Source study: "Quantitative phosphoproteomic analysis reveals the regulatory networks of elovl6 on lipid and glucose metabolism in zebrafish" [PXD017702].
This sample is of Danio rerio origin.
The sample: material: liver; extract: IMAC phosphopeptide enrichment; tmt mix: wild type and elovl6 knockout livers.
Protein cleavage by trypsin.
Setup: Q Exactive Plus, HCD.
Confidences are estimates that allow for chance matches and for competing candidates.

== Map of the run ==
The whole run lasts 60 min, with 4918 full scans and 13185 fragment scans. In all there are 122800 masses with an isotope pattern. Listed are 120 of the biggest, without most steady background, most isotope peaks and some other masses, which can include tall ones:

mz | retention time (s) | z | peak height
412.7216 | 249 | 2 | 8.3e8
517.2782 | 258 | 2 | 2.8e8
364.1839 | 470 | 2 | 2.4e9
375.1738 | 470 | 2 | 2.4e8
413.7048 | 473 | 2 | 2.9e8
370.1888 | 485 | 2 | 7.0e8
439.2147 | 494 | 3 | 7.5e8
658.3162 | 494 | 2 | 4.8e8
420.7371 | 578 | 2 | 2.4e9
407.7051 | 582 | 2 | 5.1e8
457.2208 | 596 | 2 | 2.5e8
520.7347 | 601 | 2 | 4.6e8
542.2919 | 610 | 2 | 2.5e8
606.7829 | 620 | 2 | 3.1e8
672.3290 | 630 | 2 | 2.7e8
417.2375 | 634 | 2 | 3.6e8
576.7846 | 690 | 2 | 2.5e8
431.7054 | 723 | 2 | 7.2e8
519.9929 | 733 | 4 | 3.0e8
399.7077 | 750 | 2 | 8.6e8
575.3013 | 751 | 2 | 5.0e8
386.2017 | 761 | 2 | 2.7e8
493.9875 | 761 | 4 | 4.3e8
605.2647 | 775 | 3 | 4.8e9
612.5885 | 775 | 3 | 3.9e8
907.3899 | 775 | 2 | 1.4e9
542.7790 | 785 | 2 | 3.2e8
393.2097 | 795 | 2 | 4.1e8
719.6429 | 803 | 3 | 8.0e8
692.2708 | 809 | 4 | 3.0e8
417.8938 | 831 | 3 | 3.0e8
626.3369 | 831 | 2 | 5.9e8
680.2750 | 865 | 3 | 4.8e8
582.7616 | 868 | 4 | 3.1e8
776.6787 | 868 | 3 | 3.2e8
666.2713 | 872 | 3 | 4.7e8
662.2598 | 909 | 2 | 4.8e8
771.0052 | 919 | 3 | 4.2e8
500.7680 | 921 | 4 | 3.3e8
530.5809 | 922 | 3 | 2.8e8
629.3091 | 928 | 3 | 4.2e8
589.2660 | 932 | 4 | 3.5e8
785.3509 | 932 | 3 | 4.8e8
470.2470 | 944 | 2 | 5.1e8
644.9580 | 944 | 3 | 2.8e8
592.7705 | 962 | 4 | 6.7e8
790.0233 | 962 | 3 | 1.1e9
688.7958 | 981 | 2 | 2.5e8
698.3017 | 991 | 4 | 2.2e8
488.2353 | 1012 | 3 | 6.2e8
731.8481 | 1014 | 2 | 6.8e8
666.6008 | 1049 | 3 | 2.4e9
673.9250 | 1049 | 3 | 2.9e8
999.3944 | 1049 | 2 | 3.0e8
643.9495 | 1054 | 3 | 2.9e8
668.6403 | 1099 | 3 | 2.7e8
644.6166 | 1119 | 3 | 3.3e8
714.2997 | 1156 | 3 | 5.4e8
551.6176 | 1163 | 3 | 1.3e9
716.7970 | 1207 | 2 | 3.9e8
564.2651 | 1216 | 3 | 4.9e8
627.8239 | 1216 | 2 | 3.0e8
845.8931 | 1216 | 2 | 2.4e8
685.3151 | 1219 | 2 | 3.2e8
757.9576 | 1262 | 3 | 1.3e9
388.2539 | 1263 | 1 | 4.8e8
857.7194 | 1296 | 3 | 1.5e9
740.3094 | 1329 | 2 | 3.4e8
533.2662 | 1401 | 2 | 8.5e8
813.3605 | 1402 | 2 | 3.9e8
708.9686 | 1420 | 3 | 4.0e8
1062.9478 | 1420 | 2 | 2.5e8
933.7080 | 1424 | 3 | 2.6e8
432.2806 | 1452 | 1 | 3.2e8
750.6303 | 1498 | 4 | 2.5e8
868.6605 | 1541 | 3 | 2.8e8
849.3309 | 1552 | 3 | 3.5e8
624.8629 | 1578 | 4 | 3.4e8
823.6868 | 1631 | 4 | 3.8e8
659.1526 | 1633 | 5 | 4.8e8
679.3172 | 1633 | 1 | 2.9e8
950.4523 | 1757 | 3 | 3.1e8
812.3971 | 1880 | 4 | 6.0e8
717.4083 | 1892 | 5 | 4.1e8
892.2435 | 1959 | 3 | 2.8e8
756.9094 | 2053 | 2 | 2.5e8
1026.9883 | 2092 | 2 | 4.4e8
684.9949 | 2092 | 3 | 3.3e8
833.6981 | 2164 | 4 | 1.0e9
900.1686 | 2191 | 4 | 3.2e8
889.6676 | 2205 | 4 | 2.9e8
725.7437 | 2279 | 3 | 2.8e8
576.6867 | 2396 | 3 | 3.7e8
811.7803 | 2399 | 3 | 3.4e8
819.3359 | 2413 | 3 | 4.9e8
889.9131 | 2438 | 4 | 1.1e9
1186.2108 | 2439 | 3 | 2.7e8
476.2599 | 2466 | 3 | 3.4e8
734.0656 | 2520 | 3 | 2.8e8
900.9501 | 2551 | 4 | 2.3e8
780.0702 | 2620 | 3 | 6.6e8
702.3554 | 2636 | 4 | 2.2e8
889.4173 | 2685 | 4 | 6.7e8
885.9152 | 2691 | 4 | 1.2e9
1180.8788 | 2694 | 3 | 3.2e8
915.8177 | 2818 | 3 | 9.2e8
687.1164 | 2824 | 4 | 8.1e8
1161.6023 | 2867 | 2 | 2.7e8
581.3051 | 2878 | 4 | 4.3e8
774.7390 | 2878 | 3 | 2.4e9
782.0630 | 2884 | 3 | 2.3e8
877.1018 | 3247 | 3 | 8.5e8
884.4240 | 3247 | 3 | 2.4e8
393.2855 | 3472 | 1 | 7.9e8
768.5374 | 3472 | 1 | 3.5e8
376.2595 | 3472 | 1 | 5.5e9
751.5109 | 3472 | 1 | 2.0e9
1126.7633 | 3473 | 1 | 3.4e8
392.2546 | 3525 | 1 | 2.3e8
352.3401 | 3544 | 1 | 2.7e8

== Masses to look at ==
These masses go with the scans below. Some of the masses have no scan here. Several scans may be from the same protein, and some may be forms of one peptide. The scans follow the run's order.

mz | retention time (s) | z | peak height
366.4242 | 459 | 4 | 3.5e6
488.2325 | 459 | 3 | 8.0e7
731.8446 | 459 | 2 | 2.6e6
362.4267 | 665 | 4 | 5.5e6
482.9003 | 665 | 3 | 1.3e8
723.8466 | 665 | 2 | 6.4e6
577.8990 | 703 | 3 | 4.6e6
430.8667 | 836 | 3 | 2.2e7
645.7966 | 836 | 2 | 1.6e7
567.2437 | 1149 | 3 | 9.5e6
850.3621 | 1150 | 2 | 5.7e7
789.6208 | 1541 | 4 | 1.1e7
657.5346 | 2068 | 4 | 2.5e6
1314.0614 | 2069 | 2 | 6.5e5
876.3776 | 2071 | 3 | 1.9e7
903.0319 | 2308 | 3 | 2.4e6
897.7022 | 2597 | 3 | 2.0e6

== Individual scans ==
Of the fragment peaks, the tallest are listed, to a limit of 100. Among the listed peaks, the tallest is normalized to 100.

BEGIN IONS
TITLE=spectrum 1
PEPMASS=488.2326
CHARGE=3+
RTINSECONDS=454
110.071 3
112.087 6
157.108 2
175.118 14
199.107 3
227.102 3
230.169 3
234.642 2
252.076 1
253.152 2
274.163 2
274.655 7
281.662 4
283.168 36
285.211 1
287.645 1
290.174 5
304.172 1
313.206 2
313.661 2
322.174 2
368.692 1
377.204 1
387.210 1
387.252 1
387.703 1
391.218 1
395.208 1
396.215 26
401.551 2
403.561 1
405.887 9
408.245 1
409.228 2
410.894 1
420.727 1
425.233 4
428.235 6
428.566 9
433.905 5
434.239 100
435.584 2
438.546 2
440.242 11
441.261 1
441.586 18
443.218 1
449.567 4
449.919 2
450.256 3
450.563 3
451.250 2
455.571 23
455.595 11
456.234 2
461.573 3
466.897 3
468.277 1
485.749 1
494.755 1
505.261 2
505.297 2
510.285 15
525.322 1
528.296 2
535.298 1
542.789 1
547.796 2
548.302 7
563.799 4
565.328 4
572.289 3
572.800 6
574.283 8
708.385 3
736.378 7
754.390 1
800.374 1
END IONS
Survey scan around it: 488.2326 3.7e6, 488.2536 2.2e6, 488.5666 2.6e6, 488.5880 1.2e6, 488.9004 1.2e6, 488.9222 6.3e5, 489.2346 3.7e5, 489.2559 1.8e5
Possible sequences:
  (+229.16)-M(+15.99)QS(+79.97)PEPHRR	very strong
What each peak is: 283.168: y4^2; 396.215: y6^2; 455.571: p-H3PO4^3; 175.118: y1; 574.283: b3-H3PO4; 548.302: y4-NH3; 274.655: y4-NH3^2; 112.087: imm. R-NH3; 565.328: y4; 230.169: tag ion; 110.071: imm. H; 466.897: p-CH4SO^3; 313.206: y2-H2O; 157.108: y1-H2O; 234.642: y3^2; 451.250: y3-NH3; 505.261: b2; 391.218: internal PHR; 800.374: b5-H3PO4; 494.755: y8-H3PO4^2; 377.204: b1; 441.261: b2-CH4SO; 387.703: y6-NH3^2; 468.277: y3; 387.210: y6-H2O^2

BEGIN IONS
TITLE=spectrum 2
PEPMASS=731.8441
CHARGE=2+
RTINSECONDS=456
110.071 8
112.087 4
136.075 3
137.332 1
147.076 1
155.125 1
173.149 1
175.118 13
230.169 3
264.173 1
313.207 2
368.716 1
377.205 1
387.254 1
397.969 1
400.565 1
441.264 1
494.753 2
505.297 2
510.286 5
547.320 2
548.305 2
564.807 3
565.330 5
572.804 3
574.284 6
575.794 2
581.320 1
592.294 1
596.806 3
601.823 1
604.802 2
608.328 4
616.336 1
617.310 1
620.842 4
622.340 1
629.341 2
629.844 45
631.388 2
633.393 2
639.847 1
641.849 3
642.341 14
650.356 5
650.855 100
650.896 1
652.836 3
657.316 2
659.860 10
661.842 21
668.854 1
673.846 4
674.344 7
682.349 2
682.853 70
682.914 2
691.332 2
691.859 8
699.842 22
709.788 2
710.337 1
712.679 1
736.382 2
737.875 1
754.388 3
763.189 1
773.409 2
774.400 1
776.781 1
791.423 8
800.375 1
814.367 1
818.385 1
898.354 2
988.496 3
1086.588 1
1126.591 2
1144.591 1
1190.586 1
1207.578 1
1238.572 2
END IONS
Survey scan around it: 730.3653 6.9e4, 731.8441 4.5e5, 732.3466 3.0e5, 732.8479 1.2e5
Same neutral mass as scan 1, in a different charge state and at about the same time. Recurring here: scan 1's b1, y1 and y4.
Possible sequences:
  (+229.16)-M(+15.99)QS(+79.97)PEPHRR	very strong
What each peak is: 682.853: p-H3PO4^2; 699.842: p-CH4SO^2; 175.118: y1; 791.423: y6; 110.071: imm. H; 574.284: b3-H3PO4; 565.330: y4; 112.087: imm. R-NH3; 230.169: tag ion; 988.496: y8-H3PO4; 547.320: y4-H2O; 494.753: y8-H3PO4^2; 313.207: y2-H2O; 548.305: y4-NH3; 898.354: b5; 773.409: y6-H2O; 441.264: b2-CH4SO; 1190.586: b8-H3PO4; 377.205: b1; 800.375: b5-H3PO4; 617.310: internal PEPHR; 774.400: y6-NH3

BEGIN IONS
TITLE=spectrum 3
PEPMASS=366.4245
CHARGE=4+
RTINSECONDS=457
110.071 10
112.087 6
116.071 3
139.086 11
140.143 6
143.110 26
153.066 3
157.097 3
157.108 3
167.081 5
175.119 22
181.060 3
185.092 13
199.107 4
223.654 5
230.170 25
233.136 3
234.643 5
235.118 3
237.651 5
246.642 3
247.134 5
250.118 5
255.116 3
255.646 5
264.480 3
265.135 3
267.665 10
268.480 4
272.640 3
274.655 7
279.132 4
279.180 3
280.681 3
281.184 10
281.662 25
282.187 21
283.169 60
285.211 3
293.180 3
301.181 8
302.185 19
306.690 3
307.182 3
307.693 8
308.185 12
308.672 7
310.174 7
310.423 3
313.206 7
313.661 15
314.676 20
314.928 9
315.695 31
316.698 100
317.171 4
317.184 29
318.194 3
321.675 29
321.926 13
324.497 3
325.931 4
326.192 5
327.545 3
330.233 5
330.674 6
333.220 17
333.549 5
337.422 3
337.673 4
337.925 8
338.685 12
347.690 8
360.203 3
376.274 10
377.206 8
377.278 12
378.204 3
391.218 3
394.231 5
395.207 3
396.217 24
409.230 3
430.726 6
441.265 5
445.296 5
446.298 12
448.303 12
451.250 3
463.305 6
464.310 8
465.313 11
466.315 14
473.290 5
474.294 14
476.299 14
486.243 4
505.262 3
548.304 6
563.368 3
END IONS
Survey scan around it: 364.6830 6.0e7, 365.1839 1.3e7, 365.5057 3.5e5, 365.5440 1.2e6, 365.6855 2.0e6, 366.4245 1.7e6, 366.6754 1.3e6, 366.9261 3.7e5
The same neutral mass as scan 1, at another charge and at about the same time. Recurring here: that scan's b1, b2, y1, y3^2, y4^2 and y6^2.
Possible sequences:
  (+229.16)-M(+15.99)QS(+79.97)PEPHRR	very strong
What each peak is: 283.169: y4^2; 230.170: tag ion; 396.217: y6^2; 175.119: y1; 338.685: y5-H2O^2; 110.071: imm. H; 377.206: b1; 347.690: y5^2; 274.655: y4-NH3^2; 313.206: y2-H2O; 430.726: y7-H3PO4^2; 548.304: y4-NH3; 112.087: imm. R-NH3; 441.265: b2-CH4SO; 234.643: y3^2; 157.108: y1-H2O; 264.480: y6^3; 505.262: b2; 451.250: y3-NH3

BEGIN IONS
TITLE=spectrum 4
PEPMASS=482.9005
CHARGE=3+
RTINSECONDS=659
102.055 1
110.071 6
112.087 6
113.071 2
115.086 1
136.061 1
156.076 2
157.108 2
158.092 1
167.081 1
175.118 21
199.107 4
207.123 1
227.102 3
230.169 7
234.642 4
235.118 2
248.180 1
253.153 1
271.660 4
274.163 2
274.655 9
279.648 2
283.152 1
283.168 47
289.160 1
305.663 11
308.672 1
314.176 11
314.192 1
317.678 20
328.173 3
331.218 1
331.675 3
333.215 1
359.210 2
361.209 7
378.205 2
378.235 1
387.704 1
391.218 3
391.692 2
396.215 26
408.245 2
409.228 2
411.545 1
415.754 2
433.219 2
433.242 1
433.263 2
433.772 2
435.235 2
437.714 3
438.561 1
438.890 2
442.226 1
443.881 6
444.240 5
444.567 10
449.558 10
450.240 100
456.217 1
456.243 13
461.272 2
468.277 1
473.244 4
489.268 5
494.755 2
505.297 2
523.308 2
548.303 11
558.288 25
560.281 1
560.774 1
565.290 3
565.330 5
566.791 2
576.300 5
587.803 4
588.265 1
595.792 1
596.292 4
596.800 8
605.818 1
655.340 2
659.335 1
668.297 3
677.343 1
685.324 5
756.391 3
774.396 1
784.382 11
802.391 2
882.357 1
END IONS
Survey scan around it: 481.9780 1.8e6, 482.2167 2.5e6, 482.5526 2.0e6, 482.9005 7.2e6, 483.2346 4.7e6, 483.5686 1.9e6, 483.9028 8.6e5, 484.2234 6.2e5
Against scan 3, this peptide measures about 15.99 Da lighter. The peaks in common include that scan's y1, y3^2, y4^2 and y6^2. Shifted by that mass: scan 3's b1 to 361.209, b2 to 489.268.
Possible sequences:
  (+229.16)-MQS(+79.97)PEPHRR	very strong
What each peak is: 450.240: p-H3PO4^3; 283.168: y4^2; 396.215: y6^2; 558.288: b3-H3PO4; 175.118: y1; 548.303: y4-NH3; 784.382: b5-H3PO4; 274.655: y4-NH3^2; 230.169: tag ion; 361.209: b1; 110.071: imm. H; 112.087: imm. R-NH3; 489.268: b2; 565.330: y4; 234.642: y3^2; 587.803: b8-H3PO4^2; 199.107: internal PE-CO; 391.218: internal PHR; 227.102: internal PE; 157.108: y1-H2O; 235.118: internal PH; 494.755: y8-H3PO4^2; 655.340: b4-H3PO4; 461.272: a2; 333.215: a1; 158.092: y1-NH3; 387.704: y6-NH3^2; 774.396: y6-NH3; 102.055: imm. E; 677.343: y5-NH3; 468.277: y3; 314.192: y2-NH3; 331.218: y2; 207.123: internal PH-CO; 882.357: b5

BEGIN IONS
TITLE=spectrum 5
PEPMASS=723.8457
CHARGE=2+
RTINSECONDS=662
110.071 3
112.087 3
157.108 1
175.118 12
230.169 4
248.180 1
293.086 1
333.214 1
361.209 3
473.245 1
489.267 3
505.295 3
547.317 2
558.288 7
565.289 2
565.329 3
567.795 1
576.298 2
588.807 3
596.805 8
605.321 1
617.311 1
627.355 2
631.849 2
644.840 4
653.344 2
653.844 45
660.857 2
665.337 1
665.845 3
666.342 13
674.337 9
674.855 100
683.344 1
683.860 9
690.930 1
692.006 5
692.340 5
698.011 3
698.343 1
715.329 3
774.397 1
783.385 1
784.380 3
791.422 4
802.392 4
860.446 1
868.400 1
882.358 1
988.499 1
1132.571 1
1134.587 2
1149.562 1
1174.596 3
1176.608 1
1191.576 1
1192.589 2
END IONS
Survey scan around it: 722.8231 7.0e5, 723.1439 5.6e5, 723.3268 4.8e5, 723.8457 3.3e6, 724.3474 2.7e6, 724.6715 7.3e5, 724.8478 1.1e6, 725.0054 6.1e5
The same neutral mass as scan 4, in a different charge state and at about the same time. Recurring here: that scan's b1, b2, b5, y1 and y4.
Possible sequences:
  (+229.16)-MQS(+79.97)PEPHRR	very strong
What each peak is: 674.855: p-H3PO4^2; 175.118: y1; 558.288: b3-H3PO4; 230.169: tag ion; 791.422: y6; 112.087: imm. R-NH3; 565.329: y4; 784.380: b5-H3PO4; 361.209: b1; 1174.596: b8-H3PO4; 110.071: imm. H; 489.267: b2; 715.329: p-NH3^2; 547.317: y4-H2O; 333.214: a1; 157.108: y1-H2O; 882.358: b5; 617.311: internal PEPHR; 988.499: y8-H3PO4; 860.446: y7-H3PO4; 774.397: y6-NH3

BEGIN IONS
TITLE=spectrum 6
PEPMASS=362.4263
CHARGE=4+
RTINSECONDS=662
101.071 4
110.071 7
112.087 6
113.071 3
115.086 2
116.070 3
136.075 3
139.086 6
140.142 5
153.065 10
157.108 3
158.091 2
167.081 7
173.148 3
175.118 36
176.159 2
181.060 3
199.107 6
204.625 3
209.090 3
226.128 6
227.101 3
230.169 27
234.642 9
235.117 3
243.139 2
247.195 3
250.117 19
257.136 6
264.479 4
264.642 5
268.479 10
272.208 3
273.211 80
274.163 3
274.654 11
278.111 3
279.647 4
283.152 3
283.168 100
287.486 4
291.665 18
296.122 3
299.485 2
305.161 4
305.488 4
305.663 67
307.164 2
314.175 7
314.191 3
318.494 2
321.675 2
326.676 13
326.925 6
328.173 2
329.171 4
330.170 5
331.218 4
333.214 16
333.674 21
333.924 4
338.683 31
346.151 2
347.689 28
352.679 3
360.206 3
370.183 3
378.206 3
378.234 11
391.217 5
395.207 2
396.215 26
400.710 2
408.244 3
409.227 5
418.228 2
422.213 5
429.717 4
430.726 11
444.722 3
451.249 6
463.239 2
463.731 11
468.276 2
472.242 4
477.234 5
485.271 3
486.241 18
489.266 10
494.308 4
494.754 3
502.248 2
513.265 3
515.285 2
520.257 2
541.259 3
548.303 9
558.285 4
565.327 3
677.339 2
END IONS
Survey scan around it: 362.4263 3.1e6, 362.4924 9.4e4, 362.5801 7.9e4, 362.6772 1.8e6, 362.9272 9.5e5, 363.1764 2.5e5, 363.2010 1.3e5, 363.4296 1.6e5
The same neutral mass as scan 5, at another charge and at about the same time. Recurring here: that scan's b2, y1 and y4.
Possible sequences:
  (+229.16)-MQS(+79.97)PEPHRR	very strong
What each peak is: 283.168: y4^2; 175.118: y1; 338.683: y5-H2O^2; 347.689: y5^2; 230.169: tag ion; 396.215: y6^2; 333.214: a1; 274.654: y4-NH3^2; 430.726: y7-H3PO4^2; 489.266: b2; 234.642: y3^2; 548.303: y4-NH3; 110.071: imm. H; 112.087: imm. R-NH3; 226.128: y3-NH3^2; 451.249: y3-NH3; 391.217: internal PHR; 472.242: b2-NH3; 101.071: imm. Q; 264.479: y6^3; 558.285: b3-H3PO4; 331.218: y2; 157.108: y1-H2O; 314.191: y2-NH3; 494.754: y8-H3PO4^2; 565.327: y4; 520.257: internal EPHR; 468.276: y3; 677.339: y5-NH3; 158.091: y1-NH3

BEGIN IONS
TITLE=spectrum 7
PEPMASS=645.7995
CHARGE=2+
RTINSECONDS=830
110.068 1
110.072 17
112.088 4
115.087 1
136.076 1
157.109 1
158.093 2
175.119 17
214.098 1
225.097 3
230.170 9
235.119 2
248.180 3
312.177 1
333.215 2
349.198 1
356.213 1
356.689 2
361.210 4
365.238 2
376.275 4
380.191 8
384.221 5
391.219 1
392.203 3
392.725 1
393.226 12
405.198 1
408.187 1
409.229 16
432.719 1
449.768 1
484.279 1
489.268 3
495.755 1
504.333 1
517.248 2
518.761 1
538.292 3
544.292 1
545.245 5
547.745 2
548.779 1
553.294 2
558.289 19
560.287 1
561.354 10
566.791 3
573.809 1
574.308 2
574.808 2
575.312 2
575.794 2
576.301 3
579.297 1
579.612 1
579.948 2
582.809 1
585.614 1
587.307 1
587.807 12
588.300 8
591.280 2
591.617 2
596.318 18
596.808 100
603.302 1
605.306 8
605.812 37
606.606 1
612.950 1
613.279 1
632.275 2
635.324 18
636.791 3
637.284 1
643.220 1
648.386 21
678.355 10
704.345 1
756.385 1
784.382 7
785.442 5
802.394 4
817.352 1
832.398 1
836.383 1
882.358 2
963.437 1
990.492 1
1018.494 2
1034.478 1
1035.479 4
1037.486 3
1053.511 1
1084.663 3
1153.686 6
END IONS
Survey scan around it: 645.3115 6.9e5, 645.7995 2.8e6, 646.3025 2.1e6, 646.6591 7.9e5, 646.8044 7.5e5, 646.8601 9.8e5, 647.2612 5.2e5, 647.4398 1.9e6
Compared with scan 6, this peptide measures about 156.09 Da lighter. Recurring here: scan 6's b2 and y1. Moved by the same mass: that scan's y3 to 312.177 (y2 here), y4 to 409.229 (y3 here).
Possible sequences:
  (+229.16)-MQS(+79.97)PEPHR	very strong
What each peak is: 596.808: p-H3PO4^2; 558.289: b3-H3PO4; 635.324: y5; 110.072: imm. H; 175.119: y1; 409.229: y3; 230.170: tag ion; 784.382: b5-H3PO4; 361.210: b1; 112.088: imm. R-NH3; 636.791: p-H2O^2; 392.203: y3-NH3; 489.268: b2; 882.358: b5; 1018.494: b7-H3PO4; 333.215: a1; 158.093: y1-NH3; 235.119: internal PH; 832.398: y7-H3PO4; 704.345: y6-H3PO4; 391.219: y3-H2O; 157.109: y1-H2O; 312.177: y2; 637.284: p-NH3^2

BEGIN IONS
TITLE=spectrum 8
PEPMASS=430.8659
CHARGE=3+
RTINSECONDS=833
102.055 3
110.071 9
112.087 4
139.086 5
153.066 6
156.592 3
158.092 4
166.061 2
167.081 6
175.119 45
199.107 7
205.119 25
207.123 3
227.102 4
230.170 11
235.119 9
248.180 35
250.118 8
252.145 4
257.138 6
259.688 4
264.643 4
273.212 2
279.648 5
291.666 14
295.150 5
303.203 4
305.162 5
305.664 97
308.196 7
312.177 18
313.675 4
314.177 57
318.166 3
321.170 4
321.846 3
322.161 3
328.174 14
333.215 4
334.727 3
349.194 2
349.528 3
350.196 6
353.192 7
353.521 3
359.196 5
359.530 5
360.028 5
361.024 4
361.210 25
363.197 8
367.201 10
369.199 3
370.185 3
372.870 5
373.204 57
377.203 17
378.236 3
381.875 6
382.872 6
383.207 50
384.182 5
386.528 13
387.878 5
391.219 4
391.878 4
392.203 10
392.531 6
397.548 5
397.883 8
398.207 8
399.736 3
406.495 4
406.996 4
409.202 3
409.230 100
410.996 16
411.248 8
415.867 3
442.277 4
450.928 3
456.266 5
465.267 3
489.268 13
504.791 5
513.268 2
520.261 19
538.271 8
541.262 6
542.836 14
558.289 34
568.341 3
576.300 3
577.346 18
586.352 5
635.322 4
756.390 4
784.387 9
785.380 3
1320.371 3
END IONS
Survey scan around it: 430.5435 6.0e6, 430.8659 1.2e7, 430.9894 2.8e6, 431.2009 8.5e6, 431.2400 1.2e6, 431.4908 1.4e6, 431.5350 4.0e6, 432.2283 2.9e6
The same neutral mass as scan 7, in a different charge state and at about the same time. Shared peaks include scan 7's b1, b2, y1, y2, y3 and y5.
Possible sequences:
  (+229.16)-MQS(+79.97)PEPHR	very strong
What each peak is: 409.230: y3; 175.119: y1; 558.289: b3-H3PO4; 361.210: b1; 205.119: y3^2; 520.261: y4-H2O; 312.177: y2; 489.268: b2; 230.170: tag ion; 392.203: y3-NH3; 110.071: imm. H; 784.387: b5-H3PO4; 538.271: y4; 398.207: p-H3PO4^3; 295.150: y2-NH3; 635.322: y5; 333.215: a1; 391.219: y3-H2O; 158.092: y1-NH3; 112.087: imm. R-NH3; 156.592: y2^2; 318.166: y5^2; 102.055: imm. E

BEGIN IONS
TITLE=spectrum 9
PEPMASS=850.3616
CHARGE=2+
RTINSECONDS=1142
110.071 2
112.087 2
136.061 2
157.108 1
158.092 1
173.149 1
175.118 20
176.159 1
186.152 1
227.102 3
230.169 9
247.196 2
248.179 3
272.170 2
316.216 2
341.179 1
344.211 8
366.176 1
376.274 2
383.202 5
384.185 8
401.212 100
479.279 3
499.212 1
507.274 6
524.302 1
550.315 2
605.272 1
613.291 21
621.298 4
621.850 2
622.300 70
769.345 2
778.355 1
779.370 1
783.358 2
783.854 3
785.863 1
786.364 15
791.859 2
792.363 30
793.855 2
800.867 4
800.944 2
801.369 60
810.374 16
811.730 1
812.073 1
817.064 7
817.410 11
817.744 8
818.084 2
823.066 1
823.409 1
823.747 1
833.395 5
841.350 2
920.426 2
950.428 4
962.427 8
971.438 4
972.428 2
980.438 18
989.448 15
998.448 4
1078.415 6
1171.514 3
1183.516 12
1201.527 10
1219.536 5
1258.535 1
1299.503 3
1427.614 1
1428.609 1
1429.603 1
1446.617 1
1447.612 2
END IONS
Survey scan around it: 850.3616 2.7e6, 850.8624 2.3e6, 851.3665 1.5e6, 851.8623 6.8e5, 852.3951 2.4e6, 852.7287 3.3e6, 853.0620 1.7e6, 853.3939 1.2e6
Possible sequences:
  (+229.16)-NYDPNSS(+79.97)PDPER	very strong
What each peak is: 401.212: y3; 622.300: b3; 801.369: p-H3PO4^2; 613.291: y5; 175.118: y1; 980.438: y9-H3PO4; 989.448: b7-H3PO4; 1201.527: b9-H3PO4; 230.169: tag ion; 344.211: b1; 384.185: y3-NH3; 1078.415: y9; 507.274: b2; 833.395: b5; 383.202: y3-H2O; 1299.503: b9; 227.102: internal PE; 479.279: a2; 841.350: p-H2O^2; 316.216: a1; 920.426: b6; 112.087: imm. R-NH3; 769.345: y7-H3PO4; 605.272: b3-NH3; 1429.603: b11-H3PO4 M+2; 1258.535: y11-H3PO4; 1428.609: b11-H3PO4 M+1; 499.212: y4-NH3; 1427.614: b11-H3PO4; 158.092: y1-NH3; 157.108: y1-H2O

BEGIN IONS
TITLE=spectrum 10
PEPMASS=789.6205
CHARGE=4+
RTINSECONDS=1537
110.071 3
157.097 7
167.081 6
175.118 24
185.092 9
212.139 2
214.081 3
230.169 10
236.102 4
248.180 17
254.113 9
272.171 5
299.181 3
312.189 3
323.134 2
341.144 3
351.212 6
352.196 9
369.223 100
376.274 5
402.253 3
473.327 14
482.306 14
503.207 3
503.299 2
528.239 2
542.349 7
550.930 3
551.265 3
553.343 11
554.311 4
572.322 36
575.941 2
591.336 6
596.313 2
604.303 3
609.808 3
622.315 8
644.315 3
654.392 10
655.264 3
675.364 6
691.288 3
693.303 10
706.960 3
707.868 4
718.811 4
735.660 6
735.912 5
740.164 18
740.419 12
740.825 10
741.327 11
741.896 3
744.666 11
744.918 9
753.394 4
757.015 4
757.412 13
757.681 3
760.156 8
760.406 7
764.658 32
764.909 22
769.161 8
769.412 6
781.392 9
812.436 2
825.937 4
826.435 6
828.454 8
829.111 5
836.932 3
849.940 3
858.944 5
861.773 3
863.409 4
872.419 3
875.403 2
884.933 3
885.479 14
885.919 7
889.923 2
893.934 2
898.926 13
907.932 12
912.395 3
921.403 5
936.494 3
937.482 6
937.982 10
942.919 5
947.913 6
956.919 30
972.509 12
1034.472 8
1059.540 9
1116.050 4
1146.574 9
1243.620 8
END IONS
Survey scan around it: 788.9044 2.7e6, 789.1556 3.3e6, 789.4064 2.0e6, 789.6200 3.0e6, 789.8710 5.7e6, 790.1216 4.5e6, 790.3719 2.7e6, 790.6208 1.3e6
Possible sequences:
  (+229.16)-TATS(+79.97)PPTS(+79.97)PRPGSGTGAPSSSGSSTAIPPR	strong
  (+229.16)-TATS(+79.97)PPT(+79.97)SPRPGSGTGAPSSSGSSTAIPPR	very weak
What each peak is (first sequence): 369.223: y3; 572.322: b4-H3PO4; 956.919: b17^2; 175.118: y1; 885.479: y9; 482.306: y4; 907.932: b17-H3PO4^2; 972.509: y10; 553.343: y5; 654.392: y6; 230.169: tag ion; 693.303: b10^2; 1059.540: y11; 1146.574: y12; 185.092: internal PS; 352.196: y3-NH3; 622.315: y13^2; 828.454: y8; 1243.620: y13; 1034.472: b8-H3PO4; 157.097: internal PS-CO; 947.913: b17-H2O^2; 167.081: internal PS-H2O; 351.212: y3-H2O; 921.403: b16^2; 272.171: y2; 402.253: b2; 872.419: b16-H3PO4^2; 503.207: internal PSSSGS; 644.315: b10-H3PO4^2; 912.395: b16-H2O^2; 503.299: b3

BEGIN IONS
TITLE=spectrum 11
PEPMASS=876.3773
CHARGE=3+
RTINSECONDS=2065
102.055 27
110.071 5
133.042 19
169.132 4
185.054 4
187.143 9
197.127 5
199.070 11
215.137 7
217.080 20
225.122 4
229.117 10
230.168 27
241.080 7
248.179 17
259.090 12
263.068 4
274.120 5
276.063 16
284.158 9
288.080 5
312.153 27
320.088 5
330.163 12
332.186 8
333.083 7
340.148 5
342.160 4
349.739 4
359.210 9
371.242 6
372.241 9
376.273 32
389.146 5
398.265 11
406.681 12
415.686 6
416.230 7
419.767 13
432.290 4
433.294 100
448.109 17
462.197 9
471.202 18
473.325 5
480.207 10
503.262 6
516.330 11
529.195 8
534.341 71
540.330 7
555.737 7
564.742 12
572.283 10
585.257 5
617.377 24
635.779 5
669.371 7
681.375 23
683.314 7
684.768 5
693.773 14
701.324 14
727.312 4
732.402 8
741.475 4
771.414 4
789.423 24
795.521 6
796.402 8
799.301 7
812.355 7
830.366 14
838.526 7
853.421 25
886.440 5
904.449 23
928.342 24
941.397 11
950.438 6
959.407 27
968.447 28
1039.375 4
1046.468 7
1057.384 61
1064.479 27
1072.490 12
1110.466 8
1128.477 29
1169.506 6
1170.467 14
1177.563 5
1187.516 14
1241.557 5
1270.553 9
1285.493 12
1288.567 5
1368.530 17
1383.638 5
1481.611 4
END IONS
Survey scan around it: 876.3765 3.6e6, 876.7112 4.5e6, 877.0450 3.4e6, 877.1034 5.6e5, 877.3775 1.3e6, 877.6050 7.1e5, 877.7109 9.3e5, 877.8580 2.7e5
Possible sequences:
  (+229.16)-EGSS(+79.97)EEELDTLC(+57.02)DGDM(+15.99)TGK(+229.16)	strong
  (+229.16)-EGS(+79.97)SEEELDTLC(+57.02)DGDM(+15.99)TGK(+229.16)	very weak
What each peak is (first sequence): 433.294: y2; 534.341: y3; 1057.384: b7; 376.273: y1; 1128.477: y8; 968.447: y7; 1064.479: y8-CH4SO; 230.168: tag ion; 312.153: internal LDT-H2O; 959.407: b7-H3PO4; 102.055: imm. E; 853.421: y6; 928.342: b6; 617.377: y4-CH4SO; 789.423: y6-CH4SO; 681.375: y4; 904.449: y7-CH4SO; 217.080: internal DT; 133.042: imm. C(cam); 448.109: internal C(+57.02)DGD; 1368.530: b10-H2O; 276.063: internal C(+57.02)D; 701.324: b5-H3PO4; 1170.467: b8; 1187.516: b9-H3PO4; 830.366: b6-H3PO4; 1285.493: b9; 1072.490: b8-H3PO4; 564.742: y8^2; 259.090: internal EE; 330.163: internal LDT; 199.070: internal DT-H2O; 516.330: y3-H2O; 572.283: b4-H3PO4; 229.117: internal LD; 359.210: b1; 187.143: internal TL-CO; 796.402: y5; 332.186: y4-H2O^2; 732.402: y5-CH4SO; 1110.466: y8-H2O; 333.083: internal C(+57.02)DG; 215.137: internal TL; 416.230: b2; 799.301: b5; 555.737: y8-H2O^2; 241.080: internal EE-H2O; 503.262: b3; 950.438: y7-H2O; 1241.557: y9; 288.080: internal DGD; 197.127: internal TL-H2O; 274.120: internal LC(+57.02); 1288.567: b10-H3PO4; 389.146: internal LC(+57.02)D; 320.088: internal GDM(+15.99); 1177.563: y9-CH4SO; 263.068: internal DM(+15.99); 1481.611: b11-H2O; 1039.375: b7-H2O

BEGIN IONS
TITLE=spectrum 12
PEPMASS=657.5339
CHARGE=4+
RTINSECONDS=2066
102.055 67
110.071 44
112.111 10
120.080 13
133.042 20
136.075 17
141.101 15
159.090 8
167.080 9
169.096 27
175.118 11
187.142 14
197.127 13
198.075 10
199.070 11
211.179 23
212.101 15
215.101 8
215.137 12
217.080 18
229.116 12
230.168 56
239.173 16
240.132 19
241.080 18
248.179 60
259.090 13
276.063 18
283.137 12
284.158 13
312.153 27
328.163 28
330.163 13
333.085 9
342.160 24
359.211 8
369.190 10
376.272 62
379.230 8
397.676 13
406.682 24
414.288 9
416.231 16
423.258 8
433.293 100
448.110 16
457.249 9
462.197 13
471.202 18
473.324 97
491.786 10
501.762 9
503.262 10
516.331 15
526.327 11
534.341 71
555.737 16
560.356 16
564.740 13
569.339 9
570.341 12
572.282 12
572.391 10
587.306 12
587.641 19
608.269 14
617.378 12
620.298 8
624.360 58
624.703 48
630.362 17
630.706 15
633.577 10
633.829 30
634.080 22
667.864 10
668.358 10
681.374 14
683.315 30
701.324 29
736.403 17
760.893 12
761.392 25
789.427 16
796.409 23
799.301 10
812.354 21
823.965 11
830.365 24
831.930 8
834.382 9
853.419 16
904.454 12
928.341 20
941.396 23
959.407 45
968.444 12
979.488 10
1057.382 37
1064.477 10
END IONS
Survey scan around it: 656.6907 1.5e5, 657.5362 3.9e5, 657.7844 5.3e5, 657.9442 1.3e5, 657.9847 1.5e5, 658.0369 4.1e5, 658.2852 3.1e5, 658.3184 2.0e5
The same neutral mass as scan 11, in a different charge state and at about the same time. The peaks in common include that scan's b7, y1, y2, y3, y4, y6, y7 and y8^2.
Possible sequences:
  (+229.16)-EGSS(+79.97)EEELDTLC(+57.02)DGDM(+15.99)TGK(+229.16)	strong
  (+229.16)-EGS(+79.97)SEEELDTLC(+57.02)DGDM(+15.99)TGK(+229.16)	very weak
What each peak is (first sequence): 433.293: y2; 534.341: y3; 102.055: imm. E; 376.272: y1; 230.168: tag ion; 959.407: b7-H3PO4; 1057.382: b7; 701.324: b5-H3PO4; 312.153: internal LDT-H2O; 830.365: b6-H3PO4; 133.042: imm. C(cam); 928.341: b6; 448.110: internal C(+57.02)DGD; 789.427: y6-CH4SO; 416.231: b2; 555.737: y8-H2O^2; 853.419: y6; 516.331: y3-H2O; 681.374: y4; 330.163: internal LDT; 564.740: y8^2; 968.444: y7; 617.378: y4-CH4SO; 572.282: b4-H3PO4; 904.454: y7-CH4SO; 1064.477: y8-CH4SO; 799.301: b5; 503.262: b3; 333.085: internal C(+57.02)DG; 359.211: b1

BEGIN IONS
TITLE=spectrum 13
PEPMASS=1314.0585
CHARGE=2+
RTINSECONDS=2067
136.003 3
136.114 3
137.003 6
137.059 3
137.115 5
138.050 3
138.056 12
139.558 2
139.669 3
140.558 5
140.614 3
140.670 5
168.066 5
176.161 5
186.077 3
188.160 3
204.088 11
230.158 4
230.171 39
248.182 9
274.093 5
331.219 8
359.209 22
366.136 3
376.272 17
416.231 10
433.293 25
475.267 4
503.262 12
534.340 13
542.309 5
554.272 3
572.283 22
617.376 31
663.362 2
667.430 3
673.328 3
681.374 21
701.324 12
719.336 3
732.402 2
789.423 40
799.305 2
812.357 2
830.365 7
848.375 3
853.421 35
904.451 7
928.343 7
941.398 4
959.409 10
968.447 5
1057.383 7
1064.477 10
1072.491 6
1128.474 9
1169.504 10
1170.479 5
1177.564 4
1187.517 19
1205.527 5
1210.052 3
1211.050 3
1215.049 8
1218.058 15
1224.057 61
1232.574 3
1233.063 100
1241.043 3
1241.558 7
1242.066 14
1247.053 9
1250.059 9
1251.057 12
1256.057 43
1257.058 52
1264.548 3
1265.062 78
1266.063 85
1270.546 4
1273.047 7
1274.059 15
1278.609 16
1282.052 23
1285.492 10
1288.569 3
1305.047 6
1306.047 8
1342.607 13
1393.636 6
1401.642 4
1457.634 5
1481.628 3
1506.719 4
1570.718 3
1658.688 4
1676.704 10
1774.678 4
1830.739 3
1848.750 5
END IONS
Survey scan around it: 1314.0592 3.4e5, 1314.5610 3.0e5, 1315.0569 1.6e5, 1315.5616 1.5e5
The same neutral mass as scan 12, at another charge and at about the same time. The peaks in common include that scan's b6, b7, y1, y2, y3, y4, y6 and y7.
Possible sequences:
  (+229.16)-EGSS(+79.97)EEELDTLC(+57.02)DGDM(+15.99)TGK(+229.16)	very strong
What each peak is: 1265.062: p-H3PO4^2; 789.423: y6-CH4SO; 853.421: y6; 617.376: y4-CH4SO; 433.293: y2; 1282.052: p-CH4SO^2; 359.209: b1; 572.283: b4-H3PO4; 681.374: y4; 1187.517: b9-H3PO4; 376.272: y1; 1278.609: y10-CH4SO; 1342.607: y10; 534.340: y3; 701.324: b5-H3PO4; 503.262: b3; 1285.492: b9; 1676.704: b13-H3PO4; 959.409: b7-H3PO4; 416.231: b2; 1064.477: y8-CH4SO; 1128.474: y8; 331.219: a1; 1057.383: b7; 830.365: b6-H3PO4; 928.343: b6; 904.451: y7-CH4SO; 1241.558: y9; 1393.636: y11-CH4SO; 1072.491: b8-H3PO4; 1305.047: p-H2O^2; 968.447: y7; 1848.750: b15-H3PO4; 1457.634: y11; 1506.719: y12-CH4SO; 1177.564: y9-CH4SO; 1401.642: b11-H3PO4; 1774.678: b13; 475.267: a3; 1288.569: b10-H3PO4; 1570.718: y12; 663.362: y4-H2O; 732.402: y5-CH4SO; 799.305: b5

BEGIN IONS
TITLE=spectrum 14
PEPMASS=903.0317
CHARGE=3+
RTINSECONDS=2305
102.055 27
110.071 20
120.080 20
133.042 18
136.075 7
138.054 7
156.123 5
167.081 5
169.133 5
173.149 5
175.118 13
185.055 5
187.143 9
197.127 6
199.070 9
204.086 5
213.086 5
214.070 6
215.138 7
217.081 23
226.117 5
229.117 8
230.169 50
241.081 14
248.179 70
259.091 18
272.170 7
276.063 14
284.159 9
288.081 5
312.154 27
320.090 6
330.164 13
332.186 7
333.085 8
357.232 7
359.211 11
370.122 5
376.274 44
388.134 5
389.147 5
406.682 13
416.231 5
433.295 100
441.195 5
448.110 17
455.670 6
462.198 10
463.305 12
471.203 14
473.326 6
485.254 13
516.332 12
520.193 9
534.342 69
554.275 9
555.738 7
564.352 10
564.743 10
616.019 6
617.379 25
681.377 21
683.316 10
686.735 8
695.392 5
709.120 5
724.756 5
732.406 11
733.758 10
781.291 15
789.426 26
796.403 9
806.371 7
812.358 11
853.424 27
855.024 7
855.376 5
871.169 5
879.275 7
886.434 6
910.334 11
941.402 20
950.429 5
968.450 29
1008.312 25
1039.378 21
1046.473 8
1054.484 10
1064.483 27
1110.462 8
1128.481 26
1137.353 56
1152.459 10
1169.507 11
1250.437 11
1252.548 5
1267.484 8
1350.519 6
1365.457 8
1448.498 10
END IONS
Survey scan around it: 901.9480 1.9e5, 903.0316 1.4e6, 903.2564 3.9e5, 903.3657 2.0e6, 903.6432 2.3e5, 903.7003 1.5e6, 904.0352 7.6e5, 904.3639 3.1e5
Relative to scan 11, the neutral mass is about 79.96 Da heavier. The peaks in common include scan 11's y2, y3, y4, y5, y6, y7, y8 and y8^2. Shifted by that mass: that scan's b5 to 879.275, b6 to 1008.312, b7 to 1137.353, b8 to 1250.437, b9 to 1365.457.
Possible sequences:
  (+229.16)-EGS(+79.97)S(+79.97)EEELDTLC(+57.02)DGDM(+15.99)TGK(+229.16)	very strong
What each peak is: 433.295: y2; 534.342: y3; 1137.353: b7; 230.169: tag ion; 376.274: y1; 968.450: y7; 853.424: y6; 1064.483: y8-CH4SO; 102.055: imm. E; 312.154: internal LDT-H2O; 1128.481: y8; 789.426: y6-CH4SO; 617.379: y4-CH4SO; 1008.312: b6; 217.081: internal DT; 681.377: y4; 1039.378: b7-H3PO4; 133.042: imm. C(cam); 259.091: internal EE; 448.110: internal C(+57.02)DGD; 781.291: b5-H3PO4; 241.081: internal EE-H2O; 276.063: internal C(+57.02)D; 485.254: b3-H3PO4; 330.164: internal LDT; 516.332: y3-H2O; 910.334: b6-H3PO4; 1250.437: b8; 359.211: b1; 732.406: y5-CH4SO; 1152.459: b8-H3PO4; 564.743: y8^2; 1448.498: b10-H2O; 199.070: internal DT-H2O; 187.143: internal TL-CO; 796.403: y5; 229.117: internal LD; 333.085: internal C(+57.02)DG; 1365.457: b9; 1110.462: y8-H2O; 1267.484: b9-H3PO4; 555.738: y8-H2O^2; 215.138: internal TL; 332.186: y4-H2O^2; 879.275: b5; 320.090: internal GDM(+15.99); 197.127: internal TL-H2O; 416.231: b2; 389.147: internal LC(+57.02)D; 388.134: internal EEE; 288.081: internal DGD; 370.122: internal EEE-H2O

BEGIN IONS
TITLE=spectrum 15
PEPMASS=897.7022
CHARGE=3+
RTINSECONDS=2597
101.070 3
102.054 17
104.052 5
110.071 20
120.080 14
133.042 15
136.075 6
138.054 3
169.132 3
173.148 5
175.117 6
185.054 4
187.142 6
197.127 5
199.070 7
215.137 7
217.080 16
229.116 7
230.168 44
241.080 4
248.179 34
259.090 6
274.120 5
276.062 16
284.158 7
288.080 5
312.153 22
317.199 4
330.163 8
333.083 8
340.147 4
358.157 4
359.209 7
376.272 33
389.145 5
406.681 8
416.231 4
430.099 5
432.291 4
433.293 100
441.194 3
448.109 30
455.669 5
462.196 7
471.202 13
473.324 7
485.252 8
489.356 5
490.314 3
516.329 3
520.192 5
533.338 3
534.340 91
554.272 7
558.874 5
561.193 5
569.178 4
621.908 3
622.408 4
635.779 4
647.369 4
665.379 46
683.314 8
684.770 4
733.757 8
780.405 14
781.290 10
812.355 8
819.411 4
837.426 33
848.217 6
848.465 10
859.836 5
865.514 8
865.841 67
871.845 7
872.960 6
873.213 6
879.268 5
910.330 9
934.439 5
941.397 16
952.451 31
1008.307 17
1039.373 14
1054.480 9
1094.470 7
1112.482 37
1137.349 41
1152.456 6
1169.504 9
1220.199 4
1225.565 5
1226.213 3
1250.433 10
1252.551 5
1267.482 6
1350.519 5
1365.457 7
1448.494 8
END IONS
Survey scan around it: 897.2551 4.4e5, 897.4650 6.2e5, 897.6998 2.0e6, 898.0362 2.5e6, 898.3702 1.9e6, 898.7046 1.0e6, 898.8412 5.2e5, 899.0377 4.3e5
Against scan 14, this peptide measures about 15.99 Da lighter. Shared peaks include that scan's b5, b6, b7, b8, b9, y1, y2 and y3. Moved by the same mass: scan 14's y4 to 665.379, y5 to 780.405, y6 to 837.426, y7 to 952.451, y8 to 1112.482.
Possible sequences:
  (+229.16)-EGS(+79.97)S(+79.97)EEELDTLC(+57.02)DGDMTGK(+229.16)	very strong
What each peak is: 433.293: y2; 534.340: y3; 665.379: y4; 230.168: tag ion; 1137.349: b7; 1112.482: y8; 837.426: y6; 376.272: y1; 952.451: y7; 448.109: internal C(+57.02)DGD; 312.153: internal LDT-H2O; 1008.307: b6; 102.054: imm. E; 276.062: internal C(+57.02)D; 217.080: internal DT; 133.042: imm. C(cam); 1039.373: b7-H3PO4; 780.405: y5; 1250.433: b8; 781.290: b5-H3PO4; 910.330: b6-H3PO4; 1448.494: b10-H2O; 333.083: internal C(+57.02)DG; 485.252: b3-H3PO4; 330.163: internal LDT; 199.070: internal DT-H2O; 1365.457: b9; 359.209: b1; 1094.470: y8-H2O; 229.116: internal LD; 215.137: internal TL; 1267.482: b9-H3PO4; 1152.456: b8-H3PO4; 259.090: internal EE; 187.142: internal TL-CO; 104.052: imm. M; 274.120: internal LC(+57.02); 288.080: internal DGD; 934.439: y7-H2O; 1225.565: y9; 879.268: b5; 389.145: internal LC(+57.02)D; 197.127: internal TL-H2O; 416.231: b2; 819.411: y6-H2O; 340.147: internal ELD-H2O; 241.080: internal EE-H2O; 647.369: y4-H2O; 358.157: internal ELD; 516.329: y3-H2O

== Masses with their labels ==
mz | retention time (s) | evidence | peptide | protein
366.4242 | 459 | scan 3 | (+229.16)-M(+15.99)QS(+79.97)PEPHRR | prpf38a
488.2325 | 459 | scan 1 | (+229.16)-M(+15.99)QS(+79.97)PEPHRR | prpf38a
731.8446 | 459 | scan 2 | (+229.16)-M(+15.99)QS(+79.97)PEPHRR | prpf38a
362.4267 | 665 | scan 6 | (+229.16)-MQS(+79.97)PEPHRR | prpf38a
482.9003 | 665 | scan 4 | (+229.16)-MQS(+79.97)PEPHRR | prpf38a
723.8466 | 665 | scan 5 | (+229.16)-MQS(+79.97)PEPHRR | prpf38a
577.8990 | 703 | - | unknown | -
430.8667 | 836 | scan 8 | (+229.16)-MQS(+79.97)PEPHR | prpf38a
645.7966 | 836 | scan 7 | (+229.16)-MQS(+79.97)PEPHR | prpf38a
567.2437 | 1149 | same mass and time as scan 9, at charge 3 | (+229.16)-NYDPNSS(+79.97)PDPER | srp72
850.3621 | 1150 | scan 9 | (+229.16)-NYDPNSS(+79.97)PDPER | srp72
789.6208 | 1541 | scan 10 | (+229.16)-TATS(+79.97)PPTS(+79.97)PRPGSGTGAPSSSGSSTAIPPR (site uncertain) | srp72
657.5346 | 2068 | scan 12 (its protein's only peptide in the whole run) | (+229.16)-EGSS(+79.97)EEELDTLC(+57.02)DGDM(+15.99)TGK(+229.16) (site uncertain) | serpinf2b (rests on one peptide)
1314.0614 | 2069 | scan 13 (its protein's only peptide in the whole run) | (+229.16)-EGSS(+79.97)EEELDTLC(+57.02)DGDM(+15.99)TGK(+229.16) | serpinf2b (rests on one peptide)
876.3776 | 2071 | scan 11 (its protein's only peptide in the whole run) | (+229.16)-EGSS(+79.97)EEELDTLC(+57.02)DGDM(+15.99)TGK(+229.16) (site uncertain) | serpinf2b (rests on one peptide)
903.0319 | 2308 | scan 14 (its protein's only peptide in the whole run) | (+229.16)-EGS(+79.97)S(+79.97)EEELDTLC(+57.02)DGDM(+15.99)TGK(+229.16) | serpinf2b (rests on one peptide)
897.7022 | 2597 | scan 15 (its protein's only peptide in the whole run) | (+229.16)-EGS(+79.97)S(+79.97)EEELDTLC(+57.02)DGDMTGK(+229.16) | serpinf2b (rests on one peptide)

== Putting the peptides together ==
- Scans 1, 2, 3, 4, 5, 6, 7 and 8: 2 peptides of Pre-mRNA-splicing factor 38A (prpf38a, Q6DHU4). These scans cover residues 207-215 of its 313 residues.
- Scans 9 and 10: 2 peptides of Signal recognition particle subunit SRP72 (srp72, A0AC58H971). These scans cover residues 562-573 and 615-644 of its 670 residues.